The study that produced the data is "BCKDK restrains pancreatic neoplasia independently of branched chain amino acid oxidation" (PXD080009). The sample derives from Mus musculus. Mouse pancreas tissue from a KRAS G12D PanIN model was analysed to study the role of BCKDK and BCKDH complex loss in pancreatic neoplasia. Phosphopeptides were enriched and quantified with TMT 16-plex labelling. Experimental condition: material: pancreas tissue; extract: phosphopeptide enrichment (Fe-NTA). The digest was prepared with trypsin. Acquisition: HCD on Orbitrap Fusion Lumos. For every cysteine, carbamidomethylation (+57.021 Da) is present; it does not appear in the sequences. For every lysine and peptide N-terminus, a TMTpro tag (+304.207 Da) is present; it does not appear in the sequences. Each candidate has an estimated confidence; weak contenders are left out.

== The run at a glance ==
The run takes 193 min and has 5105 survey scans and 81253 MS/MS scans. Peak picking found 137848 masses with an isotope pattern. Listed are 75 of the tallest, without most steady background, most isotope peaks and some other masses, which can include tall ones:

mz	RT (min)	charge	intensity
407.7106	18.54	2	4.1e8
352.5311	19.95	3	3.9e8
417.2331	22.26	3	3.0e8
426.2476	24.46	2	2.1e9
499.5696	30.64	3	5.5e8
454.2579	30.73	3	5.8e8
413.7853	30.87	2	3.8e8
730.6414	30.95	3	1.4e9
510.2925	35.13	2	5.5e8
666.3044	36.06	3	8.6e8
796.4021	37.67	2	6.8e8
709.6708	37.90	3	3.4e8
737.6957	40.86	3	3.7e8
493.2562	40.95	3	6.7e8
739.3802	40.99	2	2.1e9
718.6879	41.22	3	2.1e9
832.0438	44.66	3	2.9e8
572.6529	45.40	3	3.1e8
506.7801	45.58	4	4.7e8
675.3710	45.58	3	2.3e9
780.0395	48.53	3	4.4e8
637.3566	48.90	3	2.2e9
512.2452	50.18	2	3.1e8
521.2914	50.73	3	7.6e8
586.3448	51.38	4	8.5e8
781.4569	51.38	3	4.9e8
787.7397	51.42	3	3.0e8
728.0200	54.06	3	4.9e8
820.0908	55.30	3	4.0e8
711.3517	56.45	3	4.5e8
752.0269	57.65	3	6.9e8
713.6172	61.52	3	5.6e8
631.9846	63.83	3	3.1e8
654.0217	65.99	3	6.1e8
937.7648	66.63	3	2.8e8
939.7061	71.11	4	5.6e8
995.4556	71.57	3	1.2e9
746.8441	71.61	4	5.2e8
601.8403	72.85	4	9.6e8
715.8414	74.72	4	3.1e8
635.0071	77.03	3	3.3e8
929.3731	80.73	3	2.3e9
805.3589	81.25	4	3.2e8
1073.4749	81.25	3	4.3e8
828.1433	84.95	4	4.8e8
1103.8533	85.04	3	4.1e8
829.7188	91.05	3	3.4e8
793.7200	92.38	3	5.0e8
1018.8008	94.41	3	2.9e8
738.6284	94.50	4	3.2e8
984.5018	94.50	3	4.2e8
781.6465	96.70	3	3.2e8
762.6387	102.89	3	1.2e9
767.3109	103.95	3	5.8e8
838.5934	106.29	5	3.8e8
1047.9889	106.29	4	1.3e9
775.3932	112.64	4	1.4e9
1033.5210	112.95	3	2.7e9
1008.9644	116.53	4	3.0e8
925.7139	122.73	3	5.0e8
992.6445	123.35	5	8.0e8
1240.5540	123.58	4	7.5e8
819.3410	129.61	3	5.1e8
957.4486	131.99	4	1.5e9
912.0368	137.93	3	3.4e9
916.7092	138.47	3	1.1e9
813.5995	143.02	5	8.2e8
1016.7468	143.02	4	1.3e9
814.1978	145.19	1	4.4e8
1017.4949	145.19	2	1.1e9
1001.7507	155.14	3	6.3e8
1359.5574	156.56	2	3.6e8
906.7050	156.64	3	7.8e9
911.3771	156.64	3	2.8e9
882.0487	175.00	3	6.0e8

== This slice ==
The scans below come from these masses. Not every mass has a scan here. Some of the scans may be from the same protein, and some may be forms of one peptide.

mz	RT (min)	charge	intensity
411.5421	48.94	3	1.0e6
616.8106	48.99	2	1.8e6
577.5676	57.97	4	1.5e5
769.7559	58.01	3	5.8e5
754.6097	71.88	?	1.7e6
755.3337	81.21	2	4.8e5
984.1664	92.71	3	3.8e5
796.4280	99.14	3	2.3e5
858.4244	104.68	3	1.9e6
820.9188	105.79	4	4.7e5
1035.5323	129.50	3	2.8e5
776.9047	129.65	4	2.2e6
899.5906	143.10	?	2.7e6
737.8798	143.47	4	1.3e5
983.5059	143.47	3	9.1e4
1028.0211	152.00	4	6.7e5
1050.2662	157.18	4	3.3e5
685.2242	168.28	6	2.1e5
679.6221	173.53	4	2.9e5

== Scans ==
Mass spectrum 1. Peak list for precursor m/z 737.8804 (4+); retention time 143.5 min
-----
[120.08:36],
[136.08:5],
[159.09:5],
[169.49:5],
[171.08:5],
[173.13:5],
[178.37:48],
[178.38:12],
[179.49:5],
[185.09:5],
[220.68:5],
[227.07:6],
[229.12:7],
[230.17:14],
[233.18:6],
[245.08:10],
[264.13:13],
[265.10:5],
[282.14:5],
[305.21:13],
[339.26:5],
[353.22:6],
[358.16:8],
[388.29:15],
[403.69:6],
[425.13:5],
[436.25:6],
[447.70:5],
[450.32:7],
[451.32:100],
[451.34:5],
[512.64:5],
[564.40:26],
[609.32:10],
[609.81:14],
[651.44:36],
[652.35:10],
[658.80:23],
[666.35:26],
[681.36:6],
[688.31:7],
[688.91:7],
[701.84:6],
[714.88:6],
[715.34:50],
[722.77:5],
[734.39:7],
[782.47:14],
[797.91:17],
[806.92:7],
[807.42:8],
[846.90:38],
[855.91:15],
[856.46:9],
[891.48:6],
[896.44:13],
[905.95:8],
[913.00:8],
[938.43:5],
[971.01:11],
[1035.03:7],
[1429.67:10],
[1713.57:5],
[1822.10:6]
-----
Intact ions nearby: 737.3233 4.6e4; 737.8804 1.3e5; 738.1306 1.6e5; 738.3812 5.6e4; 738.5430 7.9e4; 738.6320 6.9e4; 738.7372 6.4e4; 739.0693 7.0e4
Annotated peaks:
451.32  y1+ +K
564.40  y2+ +L
651.44  y3+ +S
782.47  y4+ +M
436.25  b1+ +M
658.80  b8++
1429.67  b9+ +L
715.34  b9++
855.91  b12++ +PPS
609.81  b8-H3PO4++
666.35  b9-H3PO4++
714.88  b10-H3PO4++
806.92  b12-H3PO4++
846.90  b12-H2O++
856.46  b13-H3PO4++
896.44  b13-H2O++
913.00  b14-H3PO4++
1035.03  b16-H3PO4++
185.09  PS internal
227.07  DE-H2O internal
229.12  LD internal
245.08  DE internal
264.13  PPS-H2O internal
282.14  PPS internal
358.16  LDE internal
609.32  PPSVLD internal
305.21  whole tag
807.42  b12-H3PO4++ M+1
Sequences that fit:
1) MS[+79.9663]LEGREELPPSVLDEMSLK: 0.99
Source protein: Caspase-8 (Casp8, O89110)

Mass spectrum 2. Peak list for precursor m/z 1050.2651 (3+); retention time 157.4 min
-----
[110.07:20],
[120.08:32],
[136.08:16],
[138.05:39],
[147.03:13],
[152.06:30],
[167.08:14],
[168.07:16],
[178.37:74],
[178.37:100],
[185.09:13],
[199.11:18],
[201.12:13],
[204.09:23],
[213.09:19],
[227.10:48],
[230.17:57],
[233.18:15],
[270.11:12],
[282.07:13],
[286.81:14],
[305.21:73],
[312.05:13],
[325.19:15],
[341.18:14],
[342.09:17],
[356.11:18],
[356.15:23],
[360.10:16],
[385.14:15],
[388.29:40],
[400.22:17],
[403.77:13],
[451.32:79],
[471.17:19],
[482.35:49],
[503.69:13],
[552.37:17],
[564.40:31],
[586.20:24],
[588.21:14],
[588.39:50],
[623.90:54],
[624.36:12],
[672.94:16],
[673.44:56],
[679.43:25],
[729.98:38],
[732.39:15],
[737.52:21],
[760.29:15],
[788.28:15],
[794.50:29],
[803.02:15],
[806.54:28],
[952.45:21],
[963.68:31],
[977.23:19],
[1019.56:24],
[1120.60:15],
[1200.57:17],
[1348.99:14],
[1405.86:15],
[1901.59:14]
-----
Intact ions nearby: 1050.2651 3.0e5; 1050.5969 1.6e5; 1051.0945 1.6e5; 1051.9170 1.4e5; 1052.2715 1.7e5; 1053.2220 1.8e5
Annotated peaks:
451.32  y1+ +K
564.40  y2+ +I
679.43  y3+ +D
737.52  b1+ +K
963.68  b3+ +LL
482.35  b3++
588.39  b5++ +PD
623.90  b6++ +A
673.44  b7++ +V
729.98  b8++ +L
794.50  b9++ +E
1019.56  y7-H3PO4+
305.21  whole tag
Sequences that fit:
1) KLLPDAVLEQLTTAS[+79.9663]EADIK via the M+1 peak: 0.90
2) KLLPDAVLEQLTT[+79.9663]ASEADIK via the M+1 peak: 0.05
The site of the modification is ambiguous.
Source protein: U3 small nucleolar RNA-associated protein NOL7 (Nol7, Q9D7Z3)

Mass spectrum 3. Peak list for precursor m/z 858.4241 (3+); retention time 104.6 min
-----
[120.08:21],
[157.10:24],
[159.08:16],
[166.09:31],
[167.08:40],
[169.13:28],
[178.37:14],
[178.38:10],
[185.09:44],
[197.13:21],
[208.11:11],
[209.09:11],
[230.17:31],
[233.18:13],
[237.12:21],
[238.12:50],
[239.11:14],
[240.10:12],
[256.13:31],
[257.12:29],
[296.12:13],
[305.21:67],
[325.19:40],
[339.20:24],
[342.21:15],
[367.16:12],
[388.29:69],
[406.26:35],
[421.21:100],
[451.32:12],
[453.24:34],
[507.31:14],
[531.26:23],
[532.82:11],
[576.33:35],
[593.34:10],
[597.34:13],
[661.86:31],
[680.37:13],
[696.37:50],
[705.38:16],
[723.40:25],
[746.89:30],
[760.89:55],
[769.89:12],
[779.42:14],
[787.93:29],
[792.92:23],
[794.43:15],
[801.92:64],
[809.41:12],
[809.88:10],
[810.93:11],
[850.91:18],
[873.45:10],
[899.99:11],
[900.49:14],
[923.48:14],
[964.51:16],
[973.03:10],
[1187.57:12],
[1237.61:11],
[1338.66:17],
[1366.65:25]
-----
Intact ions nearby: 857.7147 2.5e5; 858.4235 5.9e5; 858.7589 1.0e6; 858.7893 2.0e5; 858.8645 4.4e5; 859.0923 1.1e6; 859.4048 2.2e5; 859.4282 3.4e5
Annotated peaks:
166.09  y1+ +F
237.12  y2+ +A
421.21  y4+ +PS
873.45  y8+
406.26  b1+ +T
507.31  b2+ +T
850.91  b9++
531.26  y5-H2O+
576.33  b3-H3PO4+
723.40  b4-H3PO4+
794.43  b5-H3PO4+
923.48  b6-H3PO4+
801.92  b9-H3PO4++
899.99  b11-H3PO4++
238.12  PSA-H2O internal
256.13  PSA internal
325.19  PVQ internal
453.24  PVQQ internal
680.37  SCK internal
809.41  ESCK internal
120.08  immonium F
305.21  whole tag
900.49  b11-H3PO4++ M+1
Sequences that fit:
1) TTS[+79.9663]FAESCKPVQQPSAF: 0.98
Source protein: Glycogen synthase kinase-3 beta (Gsk3b, Q9WV60)

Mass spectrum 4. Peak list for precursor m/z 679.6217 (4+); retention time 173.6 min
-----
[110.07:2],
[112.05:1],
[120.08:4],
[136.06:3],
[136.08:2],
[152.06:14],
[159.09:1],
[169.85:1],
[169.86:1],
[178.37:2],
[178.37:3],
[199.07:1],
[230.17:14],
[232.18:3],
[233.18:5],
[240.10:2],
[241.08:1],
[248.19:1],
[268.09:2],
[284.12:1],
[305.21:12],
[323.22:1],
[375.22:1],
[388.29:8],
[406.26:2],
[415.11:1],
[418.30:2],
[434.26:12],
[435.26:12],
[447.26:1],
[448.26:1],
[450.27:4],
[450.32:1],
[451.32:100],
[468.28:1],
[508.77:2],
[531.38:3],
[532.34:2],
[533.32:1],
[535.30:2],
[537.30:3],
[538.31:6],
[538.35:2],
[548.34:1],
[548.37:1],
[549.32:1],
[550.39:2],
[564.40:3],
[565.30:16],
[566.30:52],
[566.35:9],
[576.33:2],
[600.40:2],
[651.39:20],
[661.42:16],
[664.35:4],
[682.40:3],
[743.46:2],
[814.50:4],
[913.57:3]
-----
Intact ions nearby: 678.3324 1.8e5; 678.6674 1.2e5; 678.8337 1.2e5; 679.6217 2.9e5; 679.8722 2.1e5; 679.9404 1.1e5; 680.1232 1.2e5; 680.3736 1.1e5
Annotated peaks:
451.32  y1+ +K
564.40  y2+ +I
418.30  b1+ +L
531.38  b2+ +L
743.46  b4+ +PD
814.50  b5+ +A
913.57  b6+ +V
661.42  y3-H2O+
284.12  PDA internal
305.21  whole tag
Sequences that fit:
1) LLPDAVLEQLTTAS[+79.9663]EADIK: 0.35
2) LLPDAVLEQLT[+79.9663]TASEADIK: 0.15
3) LLPDAVLEQLTT[+79.9663]ASEADIK: 0.15
The site of the modification is ambiguous.
Source protein: U3 small nucleolar RNA-associated protein NOL7 (Nol7, Q9D7Z3), if the peptide is right

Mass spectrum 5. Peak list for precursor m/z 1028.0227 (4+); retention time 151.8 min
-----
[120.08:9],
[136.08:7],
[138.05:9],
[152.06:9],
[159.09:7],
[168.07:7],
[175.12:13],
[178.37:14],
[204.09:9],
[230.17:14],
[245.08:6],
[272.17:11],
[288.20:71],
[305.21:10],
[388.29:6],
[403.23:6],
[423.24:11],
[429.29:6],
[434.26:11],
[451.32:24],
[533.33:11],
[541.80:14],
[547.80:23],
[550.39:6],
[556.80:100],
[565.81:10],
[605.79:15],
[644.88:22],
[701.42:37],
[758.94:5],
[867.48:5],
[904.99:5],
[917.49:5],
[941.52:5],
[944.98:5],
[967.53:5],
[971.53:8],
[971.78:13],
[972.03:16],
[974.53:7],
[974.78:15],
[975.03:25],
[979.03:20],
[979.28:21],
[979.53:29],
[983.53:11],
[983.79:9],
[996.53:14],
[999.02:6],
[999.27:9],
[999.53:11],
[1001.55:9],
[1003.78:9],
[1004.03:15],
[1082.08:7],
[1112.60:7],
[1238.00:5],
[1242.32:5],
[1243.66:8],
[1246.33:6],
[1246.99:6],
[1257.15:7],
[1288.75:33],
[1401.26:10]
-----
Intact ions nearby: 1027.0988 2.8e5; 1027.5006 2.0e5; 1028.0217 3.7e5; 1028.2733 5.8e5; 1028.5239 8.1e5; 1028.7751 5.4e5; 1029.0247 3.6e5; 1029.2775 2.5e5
Annotated peaks:
175.12  y1+ +R
288.20  y2+ +L
403.23  y3+ +D
1288.75  y8+
644.88  y8++
701.42  y9++ +I
758.94  y10++ +D
917.49  y13++ +TSE
996.53  y15++ +SA
1401.26  y24++
434.26  b1+ +E
533.33  b2+ +V
423.24  b5-H3PO4++
605.79  b8-H3PO4++
1001.55  PNKIED internal
305.21  whole tag
Sequences that fit:
1) EVS[+79.9663]SRPST[+79.9663]PGLSVVSGISATSEDIPNKIEDLR: 0.35
2) EVSS[+79.9663]RPST[+79.9663]PGLSVVSGISATSEDIPNKIEDLR: 0.25
3) EVS[+79.9663]SRPS[+79.9663]TPGLSVVSGISATSEDIPNKIEDLR: 0.10
4) EVSS[+79.9663]RPS[+79.9663]TPGLSVVSGISATSEDIPNKIEDLR: 0.05
The site of the modification is ambiguous.
Source protein: GTPase-activating protein and VPS9 domain-containing protein 1 (Gapvd1, Q6PAR5), if the peptide is right

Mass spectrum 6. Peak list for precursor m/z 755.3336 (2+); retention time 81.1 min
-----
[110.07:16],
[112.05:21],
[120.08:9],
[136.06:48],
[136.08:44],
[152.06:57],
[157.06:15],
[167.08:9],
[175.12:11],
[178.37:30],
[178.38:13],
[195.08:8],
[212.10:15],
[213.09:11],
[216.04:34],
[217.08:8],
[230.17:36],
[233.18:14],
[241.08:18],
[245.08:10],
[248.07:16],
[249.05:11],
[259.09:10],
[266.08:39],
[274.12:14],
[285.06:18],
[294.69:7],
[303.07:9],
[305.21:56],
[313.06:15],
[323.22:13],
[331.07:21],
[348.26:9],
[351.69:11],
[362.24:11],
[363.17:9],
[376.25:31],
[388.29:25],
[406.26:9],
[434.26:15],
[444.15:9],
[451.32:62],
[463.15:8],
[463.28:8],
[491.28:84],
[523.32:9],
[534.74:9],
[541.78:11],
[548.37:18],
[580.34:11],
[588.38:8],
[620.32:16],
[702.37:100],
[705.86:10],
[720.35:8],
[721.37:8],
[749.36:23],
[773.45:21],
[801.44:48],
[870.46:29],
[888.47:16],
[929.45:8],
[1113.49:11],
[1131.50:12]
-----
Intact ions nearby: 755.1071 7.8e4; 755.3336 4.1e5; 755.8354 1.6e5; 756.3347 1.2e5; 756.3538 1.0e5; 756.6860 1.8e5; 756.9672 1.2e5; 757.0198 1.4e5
Annotated peaks:
266.08  y2+ +CS
362.24  b1+ +G
491.28  b2+ +E
702.37  b4+ +PN
801.44  b5+ +V
888.47  b6+ +S
1131.50  b7+ +Y[+79.9663]
248.07  y2-H2O+
870.46  b6-H2O+
1113.49  b7-H2O+
463.28  a2+
773.45  a5+
444.15  SY[+79.9663]I internal
136.08  immonium Y
216.04  immonium Y(ph)
305.21  whole tag
Sequences that fit:
1) GEPNVSY[+79.9663]ICS: 0.85
2) GEPNVS[+79.9663]YICS: 0.10
The site of the modification is ambiguous.
Source protein: Glycogen synthase kinase-3 beta (Gsk3b, Q9WV60) (or a close relative)

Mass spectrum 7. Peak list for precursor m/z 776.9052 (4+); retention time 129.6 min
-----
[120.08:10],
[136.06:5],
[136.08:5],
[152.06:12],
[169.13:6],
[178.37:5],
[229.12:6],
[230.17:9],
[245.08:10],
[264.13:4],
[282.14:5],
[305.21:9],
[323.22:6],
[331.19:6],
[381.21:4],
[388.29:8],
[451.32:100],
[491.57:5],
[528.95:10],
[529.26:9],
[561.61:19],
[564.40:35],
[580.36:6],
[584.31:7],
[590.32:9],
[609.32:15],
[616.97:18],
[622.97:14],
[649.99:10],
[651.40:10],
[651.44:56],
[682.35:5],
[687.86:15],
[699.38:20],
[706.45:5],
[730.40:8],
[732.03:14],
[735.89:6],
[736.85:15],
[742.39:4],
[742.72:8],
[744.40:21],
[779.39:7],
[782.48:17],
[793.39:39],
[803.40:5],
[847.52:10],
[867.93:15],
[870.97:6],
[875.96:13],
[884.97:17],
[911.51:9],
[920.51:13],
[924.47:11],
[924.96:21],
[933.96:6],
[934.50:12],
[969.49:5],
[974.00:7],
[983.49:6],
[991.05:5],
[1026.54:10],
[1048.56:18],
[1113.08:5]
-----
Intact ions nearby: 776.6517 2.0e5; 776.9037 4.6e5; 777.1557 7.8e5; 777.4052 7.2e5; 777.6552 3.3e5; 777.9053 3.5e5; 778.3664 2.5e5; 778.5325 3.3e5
Against scan 1, the neutral mass is about 156.10 Da heavier. Recurring here: scan 1's y1+, y2+, y3+ and y4+. Moved by the same mass, divided by the ion's charge: scan 1's b8++ to 736.85 (b9++ here), b9++ to 793.39 (b10++ here), b12++ to 933.96 (b13++ here).
Annotated peaks:
451.32  y1+ +K
564.40  y2+ +L
651.44  y3+ +S
782.48  y4+ +M
911.51  y5+ +E
1026.54  y6+ +D
736.85  b9++
491.57  b9+++
793.39  b10++ +L
529.26  b10+++
561.61  b11+++ +P
933.96  b13++ +PS
622.97  b13+++
983.49  b14++ +V
732.03  b16+++ +LD
331.19  b3-H3PO4++
687.86  b9-H3PO4++
744.40  b10-H3PO4++
884.97  b13-H3PO4++
924.96  b13-H2O++
934.50  b14-H3PO4++
991.05  b15-H3PO4++
1048.56  b16-H3PO4++
1113.08  b17-H3PO4++
229.12  LD internal
245.08  DE internal
264.13  PPS-H2O internal
282.14  PPS internal
381.21  PPSV internal
609.32  PPSVLD internal
305.21  whole tag
Sequences that fit:
1) RMS[+79.9663]LEGREELPPSVLDEMSLK: 0.99
Source protein: Caspase-8 (Casp8, O89110)

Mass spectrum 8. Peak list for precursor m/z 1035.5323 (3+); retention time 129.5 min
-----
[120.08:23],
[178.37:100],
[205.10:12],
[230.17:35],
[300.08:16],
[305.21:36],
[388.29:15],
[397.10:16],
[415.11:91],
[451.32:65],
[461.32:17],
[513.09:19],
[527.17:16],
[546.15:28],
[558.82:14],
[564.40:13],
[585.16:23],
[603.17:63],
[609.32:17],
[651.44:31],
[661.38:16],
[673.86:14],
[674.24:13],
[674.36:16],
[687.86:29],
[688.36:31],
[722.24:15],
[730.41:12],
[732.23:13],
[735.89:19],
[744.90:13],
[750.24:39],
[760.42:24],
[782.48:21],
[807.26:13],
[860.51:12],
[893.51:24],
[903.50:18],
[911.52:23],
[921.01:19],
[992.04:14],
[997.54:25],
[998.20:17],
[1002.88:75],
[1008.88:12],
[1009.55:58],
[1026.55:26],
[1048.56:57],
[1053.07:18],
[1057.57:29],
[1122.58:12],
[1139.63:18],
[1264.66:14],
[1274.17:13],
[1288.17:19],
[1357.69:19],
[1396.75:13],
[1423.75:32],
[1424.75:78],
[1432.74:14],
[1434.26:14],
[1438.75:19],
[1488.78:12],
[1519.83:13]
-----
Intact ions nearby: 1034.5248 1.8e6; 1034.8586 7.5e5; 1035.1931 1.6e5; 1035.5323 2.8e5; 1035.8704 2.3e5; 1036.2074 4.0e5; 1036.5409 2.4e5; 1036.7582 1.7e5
The same neutral mass as scan 7, in a different charge state and at about the same time. Shared peaks include that scan's y1+, y2+, y3+, y4+, y5+ and y6+.
Annotated peaks:
451.32  y1+ +K
564.40  y2+ +L
651.44  y3+ +S
782.48  y4+ +M
911.52  y5+ +E
1026.55  y6+ +D
1139.63  y7+ +L
1519.83  y11+
760.42  y11++
461.32  b1+ +R
893.51  y5-H2O+
661.38  b3-H3PO4+
903.50  b5-H3PO4+
558.82  b7-H3PO4++
687.86  b9-H3PO4++
1048.56  b16-H3PO4++
1002.88  prec-H3PO4+++
609.32  PPSVLD internal
305.21  whole tag
688.36  b9-H3PO4++ M+1
Sequences that fit:
1) RMS[+79.9663]LEGREELPPSVLDEMSLK: 0.90
Source protein: Caspase-8 (Casp8, O89110)

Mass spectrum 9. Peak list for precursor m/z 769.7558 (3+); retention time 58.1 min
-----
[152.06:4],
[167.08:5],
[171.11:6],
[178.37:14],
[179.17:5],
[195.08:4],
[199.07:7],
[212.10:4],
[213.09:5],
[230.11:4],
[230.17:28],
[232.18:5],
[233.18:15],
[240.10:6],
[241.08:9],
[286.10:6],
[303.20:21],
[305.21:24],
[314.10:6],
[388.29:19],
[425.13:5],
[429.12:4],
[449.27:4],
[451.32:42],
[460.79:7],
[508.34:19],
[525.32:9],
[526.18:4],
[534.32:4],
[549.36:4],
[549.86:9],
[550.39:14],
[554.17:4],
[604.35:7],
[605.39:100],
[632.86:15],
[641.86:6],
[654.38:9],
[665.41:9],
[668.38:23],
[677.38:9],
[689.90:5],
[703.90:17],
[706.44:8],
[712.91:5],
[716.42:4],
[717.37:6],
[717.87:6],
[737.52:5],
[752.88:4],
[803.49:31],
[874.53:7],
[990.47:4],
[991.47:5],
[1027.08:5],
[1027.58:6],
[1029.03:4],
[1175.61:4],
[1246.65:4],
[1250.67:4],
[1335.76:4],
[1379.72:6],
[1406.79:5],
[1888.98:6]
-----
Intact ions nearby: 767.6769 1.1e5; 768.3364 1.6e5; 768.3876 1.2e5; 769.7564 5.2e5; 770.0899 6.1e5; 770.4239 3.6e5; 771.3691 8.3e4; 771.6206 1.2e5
Annotated peaks:
451.32  y1+ +K
508.34  y2+ +G
605.39  y3+ +P
303.20  y3++
706.44  y4+ +T
803.49  y5+ +P
874.53  y6+ +A
737.52  b1+ +K
717.37  b8++
752.88  b9++ +A
460.79  b3-H3PO4++
525.32  b4-H3PO4++
604.35  b6-H3PO4++
632.86  b7-H3PO4++
1335.76  b8-H3PO4+
668.38  b8-H3PO4++
1406.79  b9-H3PO4+
703.90  b9-H3PO4++
305.21  whole tag
717.87  b8++ M+1
Sequences that fit:
1) KNS[+79.9663]ETGGAAPTPGK: 0.95
Source protein: SH2 domain-containing adapter protein E (She, Q8BSD5)

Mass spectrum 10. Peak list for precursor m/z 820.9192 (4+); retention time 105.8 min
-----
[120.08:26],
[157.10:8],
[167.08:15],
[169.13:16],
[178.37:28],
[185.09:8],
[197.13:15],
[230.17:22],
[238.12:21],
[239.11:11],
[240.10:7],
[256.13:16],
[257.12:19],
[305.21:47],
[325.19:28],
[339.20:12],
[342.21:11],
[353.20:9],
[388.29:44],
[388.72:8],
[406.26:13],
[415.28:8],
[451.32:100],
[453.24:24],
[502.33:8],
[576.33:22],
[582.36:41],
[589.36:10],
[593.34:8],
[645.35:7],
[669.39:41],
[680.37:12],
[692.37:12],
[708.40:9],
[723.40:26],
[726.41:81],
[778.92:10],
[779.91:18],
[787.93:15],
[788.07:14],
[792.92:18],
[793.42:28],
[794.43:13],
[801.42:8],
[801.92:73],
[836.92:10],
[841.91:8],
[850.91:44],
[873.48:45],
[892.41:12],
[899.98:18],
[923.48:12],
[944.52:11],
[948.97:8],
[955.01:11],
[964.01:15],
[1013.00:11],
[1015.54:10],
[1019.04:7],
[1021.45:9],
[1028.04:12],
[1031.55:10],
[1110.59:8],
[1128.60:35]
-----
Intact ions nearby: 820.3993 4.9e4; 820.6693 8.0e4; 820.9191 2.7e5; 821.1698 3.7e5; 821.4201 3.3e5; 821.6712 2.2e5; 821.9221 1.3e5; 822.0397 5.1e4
Relative to scan 3, this peptide measures about 707.40 Da heavier. Recurring here: scan 3's b1+ and b9++. Moved by the same mass: scan 3's y1+ to 873.48 (y5+ here), y2+ to 944.52 (y6+ here), y4+ to 1128.60 (y8+ here).
Annotated peaks:
451.32  y1+ +K
582.36  y2+ +M
669.39  y3+ +S
726.41  y4+ +G
873.48  y5+ +F
944.52  y6+ +A
1031.55  y7+ +S
1128.60  y8+ +P
406.26  b1+ +T
892.41  b5+
1021.45  b6+ +E
850.91  b9++ +SCK
948.97  b11++ +PV
1013.00  b12++ +Q
708.40  y4-H2O+
1110.59  y8-H2O+
576.33  b3-H3PO4+
723.40  b4-H3PO4+
794.43  b5-H3PO4+
923.48  b6-H3PO4+
801.92  b9-H3PO4++
841.91  b9-H2O++
899.98  b11-H3PO4++
964.01  b12-H3PO4++
1028.04  b13-H3PO4++
157.10  PS-CO internal
167.08  PS-H2O internal
169.13  PV-CO internal
185.09  PS internal
197.13  PV internal
238.12  PSA-H2O internal
256.13  PSA internal
257.12  QQ internal
325.19  PVQ internal
453.24  PVQQ internal
593.34  CK internal
680.37  SCK internal
120.08  immonium F
305.21  whole tag
Sequences that fit:
1) TTS[+79.9663]FAESCKPVQQPSAFGSMK: 0.65
2) TT[+79.9663]SFAESCKPVQQPSAFGSMK: 0.35
The site of the modification is ambiguous.
Source protein: Glycogen synthase kinase-3 beta (Gsk3b, Q9WV60)

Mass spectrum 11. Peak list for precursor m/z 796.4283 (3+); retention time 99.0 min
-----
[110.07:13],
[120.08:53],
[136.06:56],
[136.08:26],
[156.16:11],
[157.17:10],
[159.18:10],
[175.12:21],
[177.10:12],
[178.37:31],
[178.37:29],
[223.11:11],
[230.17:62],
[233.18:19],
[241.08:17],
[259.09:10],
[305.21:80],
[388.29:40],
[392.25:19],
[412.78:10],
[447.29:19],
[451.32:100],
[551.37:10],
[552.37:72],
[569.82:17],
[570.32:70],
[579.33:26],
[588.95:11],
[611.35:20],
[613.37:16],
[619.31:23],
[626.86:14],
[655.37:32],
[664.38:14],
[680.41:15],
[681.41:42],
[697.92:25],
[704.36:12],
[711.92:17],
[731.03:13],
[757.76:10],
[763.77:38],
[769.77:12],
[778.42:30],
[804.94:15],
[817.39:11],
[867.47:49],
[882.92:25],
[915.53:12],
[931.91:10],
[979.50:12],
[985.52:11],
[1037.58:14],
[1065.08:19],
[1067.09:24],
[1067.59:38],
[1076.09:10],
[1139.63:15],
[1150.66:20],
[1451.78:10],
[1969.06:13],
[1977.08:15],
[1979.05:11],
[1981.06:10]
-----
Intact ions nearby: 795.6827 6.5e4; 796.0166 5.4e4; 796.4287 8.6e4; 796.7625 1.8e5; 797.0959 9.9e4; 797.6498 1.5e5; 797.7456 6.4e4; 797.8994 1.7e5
Annotated peaks:
451.32  y1+ +K
552.37  y2+ +T
681.41  y3+ +E
867.47  y5+ +AD
1037.58  y7+ +GI
1150.66  y8+ +L
392.25  b1+ +S
412.78  b2++ +K
619.31  b5++ +S[+79.9663]MD
704.36  b7++ +LG
664.38  y3-NH3+
778.42  y4-H2O+
447.29  b3-H3PO4++
1139.63  b5-H3PO4+
570.32  b5-H3PO4++
626.86  b6-H3PO4++
655.37  b7-H3PO4++
711.92  b8-H3PO4++
804.94  b10-H3PO4++
763.77  prec-H3PO4+++
305.21  whole tag
Sequences that fit:
1) SKS[+79.9663]MDLGIADETK: 0.99
Source protein: Partitioning defective 3 homolog (Pard3, A5D6P2)

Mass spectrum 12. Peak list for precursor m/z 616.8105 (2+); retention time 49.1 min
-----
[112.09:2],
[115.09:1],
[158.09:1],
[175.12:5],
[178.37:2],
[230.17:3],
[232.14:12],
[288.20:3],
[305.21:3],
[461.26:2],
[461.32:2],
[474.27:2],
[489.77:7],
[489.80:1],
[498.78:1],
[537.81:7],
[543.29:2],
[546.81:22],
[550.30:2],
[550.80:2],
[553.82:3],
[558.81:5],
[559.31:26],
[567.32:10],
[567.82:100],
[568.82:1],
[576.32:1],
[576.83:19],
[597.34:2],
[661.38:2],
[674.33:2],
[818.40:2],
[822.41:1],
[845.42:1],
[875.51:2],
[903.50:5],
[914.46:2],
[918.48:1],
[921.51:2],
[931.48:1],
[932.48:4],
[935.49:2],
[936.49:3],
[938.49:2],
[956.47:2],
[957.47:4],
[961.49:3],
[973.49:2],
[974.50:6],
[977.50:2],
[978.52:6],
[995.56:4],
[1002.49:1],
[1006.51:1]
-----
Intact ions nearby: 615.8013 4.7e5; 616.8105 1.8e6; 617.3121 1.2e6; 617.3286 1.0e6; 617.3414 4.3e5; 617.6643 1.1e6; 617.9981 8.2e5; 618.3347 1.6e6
Annotated peaks:
175.12  y1+ +R
232.14  y2+ +G
474.27  y4+ +LE
461.32  b1+ +R
158.09  y1-NH3+
543.29  y5-H3PO4+
674.33  y6-H3PO4+
661.38  b3-H3PO4+
903.50  b5-H3PO4+
567.82  prec-H3PO4++
112.09  immonium R-NH3
305.21  whole tag
Sequences that fit:
1) RMS[+79.9663]LEGR: 0.99
Source protein: Caspase-8 (Casp8, O89110)

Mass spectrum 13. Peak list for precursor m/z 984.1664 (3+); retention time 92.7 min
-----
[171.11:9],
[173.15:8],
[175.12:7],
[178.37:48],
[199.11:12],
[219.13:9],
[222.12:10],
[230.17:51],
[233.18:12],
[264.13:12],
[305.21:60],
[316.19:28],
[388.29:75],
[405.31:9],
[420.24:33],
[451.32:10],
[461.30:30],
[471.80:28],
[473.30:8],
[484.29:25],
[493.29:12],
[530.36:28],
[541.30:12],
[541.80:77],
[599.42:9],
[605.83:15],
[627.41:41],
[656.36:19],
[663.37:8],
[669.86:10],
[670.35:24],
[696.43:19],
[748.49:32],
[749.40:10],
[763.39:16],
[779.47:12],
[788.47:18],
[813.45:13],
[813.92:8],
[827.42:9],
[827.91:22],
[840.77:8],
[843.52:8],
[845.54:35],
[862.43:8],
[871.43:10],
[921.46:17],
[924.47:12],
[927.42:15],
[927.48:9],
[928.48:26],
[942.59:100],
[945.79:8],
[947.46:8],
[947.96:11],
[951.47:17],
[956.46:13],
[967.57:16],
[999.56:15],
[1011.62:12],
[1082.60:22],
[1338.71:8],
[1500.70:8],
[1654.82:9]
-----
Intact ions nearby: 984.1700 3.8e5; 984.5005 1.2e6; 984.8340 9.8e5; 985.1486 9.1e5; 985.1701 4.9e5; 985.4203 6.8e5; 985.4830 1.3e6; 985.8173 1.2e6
Annotated peaks: -
Sequences that fit: none found

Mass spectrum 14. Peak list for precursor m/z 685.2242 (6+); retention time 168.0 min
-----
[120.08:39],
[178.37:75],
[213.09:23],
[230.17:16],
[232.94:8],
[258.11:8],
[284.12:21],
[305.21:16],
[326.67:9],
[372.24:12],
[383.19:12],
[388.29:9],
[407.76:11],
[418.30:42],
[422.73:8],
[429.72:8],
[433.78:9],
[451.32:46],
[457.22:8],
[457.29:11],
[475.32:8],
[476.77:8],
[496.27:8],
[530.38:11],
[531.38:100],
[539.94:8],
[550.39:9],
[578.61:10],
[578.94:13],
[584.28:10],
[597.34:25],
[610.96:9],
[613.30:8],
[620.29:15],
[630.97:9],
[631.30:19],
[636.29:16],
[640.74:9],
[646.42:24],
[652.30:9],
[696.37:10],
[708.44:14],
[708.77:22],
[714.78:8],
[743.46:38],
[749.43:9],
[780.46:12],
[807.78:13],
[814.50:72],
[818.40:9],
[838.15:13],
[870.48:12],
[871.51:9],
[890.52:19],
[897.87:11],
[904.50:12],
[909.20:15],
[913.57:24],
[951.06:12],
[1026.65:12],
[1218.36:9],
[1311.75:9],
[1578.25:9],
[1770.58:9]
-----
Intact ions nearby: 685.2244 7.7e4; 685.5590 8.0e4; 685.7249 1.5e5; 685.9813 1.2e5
Annotated peaks:
451.32  y1+ +K
550.39  y2+ +V
890.52  y5+ +PEN
870.48  y15+++
418.30  b1+ +L
531.38  b2+ +L
743.46  b4+ +PD
814.50  b5+ +A
913.57  b6+ +V
1026.65  b7+ +L
646.42  y3-H2O+
284.12  PDA internal
383.19  PDAV internal
496.27  PDAVL internal
305.21  whole tag
Sequences that fit:
1) LLPDAVLEQLTTASEADIKKS[+79.9663]PENVK: 0.45
2) LLPDAVLEQLTTAS[+79.9663]EADIKKSPENVK: 0.20
3) LLPDAVLEQLT[+79.9663]TASEADIKKSPENVK: 0.15
4) LLPDAVLEQLTT[+79.9663]ASEADIKKSPENVK: 0.10
The site of the modification is ambiguous.
Source protein: U3 small nucleolar RNA-associated protein NOL7 (Nol7, Q9D7Z3)

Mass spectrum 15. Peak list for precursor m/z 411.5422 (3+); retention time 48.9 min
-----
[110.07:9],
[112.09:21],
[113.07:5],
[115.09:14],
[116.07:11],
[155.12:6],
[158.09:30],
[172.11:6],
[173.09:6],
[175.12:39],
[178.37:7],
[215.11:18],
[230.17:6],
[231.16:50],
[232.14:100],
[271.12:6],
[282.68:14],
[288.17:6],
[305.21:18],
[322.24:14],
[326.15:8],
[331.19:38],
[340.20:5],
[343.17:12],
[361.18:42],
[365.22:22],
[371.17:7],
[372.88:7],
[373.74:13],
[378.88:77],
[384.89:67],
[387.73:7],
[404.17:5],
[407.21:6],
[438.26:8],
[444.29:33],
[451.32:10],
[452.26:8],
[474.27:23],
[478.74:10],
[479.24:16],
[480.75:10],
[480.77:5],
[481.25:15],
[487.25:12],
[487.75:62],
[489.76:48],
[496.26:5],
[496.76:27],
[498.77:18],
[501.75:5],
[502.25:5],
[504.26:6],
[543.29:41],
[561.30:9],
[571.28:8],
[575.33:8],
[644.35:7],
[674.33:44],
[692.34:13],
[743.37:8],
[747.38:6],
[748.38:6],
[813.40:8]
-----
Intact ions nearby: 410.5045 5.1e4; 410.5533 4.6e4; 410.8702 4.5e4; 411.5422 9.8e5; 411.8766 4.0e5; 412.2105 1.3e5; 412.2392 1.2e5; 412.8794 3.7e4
The same neutral mass as scan 12, at another charge and at about the same time. The peaks in common include scan 12's y1+, y2+ and y4+.
Annotated peaks:
175.12  y1+ +R
232.14  y2+ +G
361.18  y3+ +E
474.27  y4+ +L
231.16  b1++ +R
158.09  y1-NH3+
215.11  y2-NH3+
343.17  y3-H2O+
543.29  y5-H3PO4+
674.33  y6-H3PO4+
575.33  b2-NH3+
288.17  b2-NH3++
331.19  b3-H3PO4++
387.73  b4-H3PO4++
452.26  b5-H3PO4++
480.77  b6-H3PO4++
378.88  prec-H3PO4+++
112.09  immonium R-NH3
305.21  whole tag
Sequences that fit:
1) RMS[+79.9663]LEGR: 0.99
Source protein: Caspase-8 (Casp8, O89110)

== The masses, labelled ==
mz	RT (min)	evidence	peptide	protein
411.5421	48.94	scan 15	RMS[+79.9663]LEGR	Casp8
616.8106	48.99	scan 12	RMS[+79.9663]LEGR	Casp8
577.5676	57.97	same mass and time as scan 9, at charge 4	KNS[+79.9663]ETGGAAPTPGK	She
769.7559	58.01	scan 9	KNS[+79.9663]ETGGAAPTPGK	She
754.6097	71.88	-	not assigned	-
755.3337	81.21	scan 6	GEPNVSY[+79.9663]ICS (site uncertain)	Gsk3b (or a close relative)
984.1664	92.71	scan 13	not assigned	-
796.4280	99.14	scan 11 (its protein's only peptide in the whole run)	SKS[+79.9663]MDLGIADETK	Pard3 (rests on one peptide)
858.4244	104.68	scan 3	TTS[+79.9663]FAESCKPVQQPSAF	Gsk3b
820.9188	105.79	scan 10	TTS[+79.9663]FAESCKPVQQPSAFGSMK (site uncertain)	Gsk3b
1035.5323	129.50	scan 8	RMS[+79.9663]LEGREELPPSVLDEMSLK	Casp8
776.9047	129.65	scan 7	RMS[+79.9663]LEGREELPPSVLDEMSLK	Casp8
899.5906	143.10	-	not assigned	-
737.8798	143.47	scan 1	MS[+79.9663]LEGREELPPSVLDEMSLK	Casp8
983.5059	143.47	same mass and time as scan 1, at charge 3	MS[+79.9663]LEGREELPPSVLDEMSLK	Casp8
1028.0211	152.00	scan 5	EVS[+79.9663]SRPST[+79.9663]PGLSVVSGISATSEDIPNKIEDLR (only a guess)	Gapvd1, if the peptide is right
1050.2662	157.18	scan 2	KLLPDAVLEQLTTAS[+79.9663]EADIK via the M+1 peak (site uncertain)	Nol7
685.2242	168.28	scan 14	LLPDAVLEQLTTASEADIKKS[+79.9663]PENVK (site uncertain)	Nol7
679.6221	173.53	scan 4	LLPDAVLEQLTTAS[+79.9663]EADIK (only a guess)	Nol7, if the peptide is right

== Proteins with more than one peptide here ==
- Scans 1, 7, 8, 12 and 15: 3 peptides of Caspase-8 (Casp8, O89110). These scans cover residues 186-206 of its 480 residues.
- Scans 2 and 14: 2 peptides of U3 small nucleolar RNA-associated protein NOL7 (Nol7, Q9D7Z3). These scans cover residues 108-134 of its 254 residues. Scan 4 may belong here too.
- Scans 3, 6 and 10: 3 peptides of Glycogen synthase kinase-3 beta (Gsk3b, Q9WV60). These scans cover residues 7-27 and 210-219 of its 420 residues. 1 of the peptides could also come from a close relative.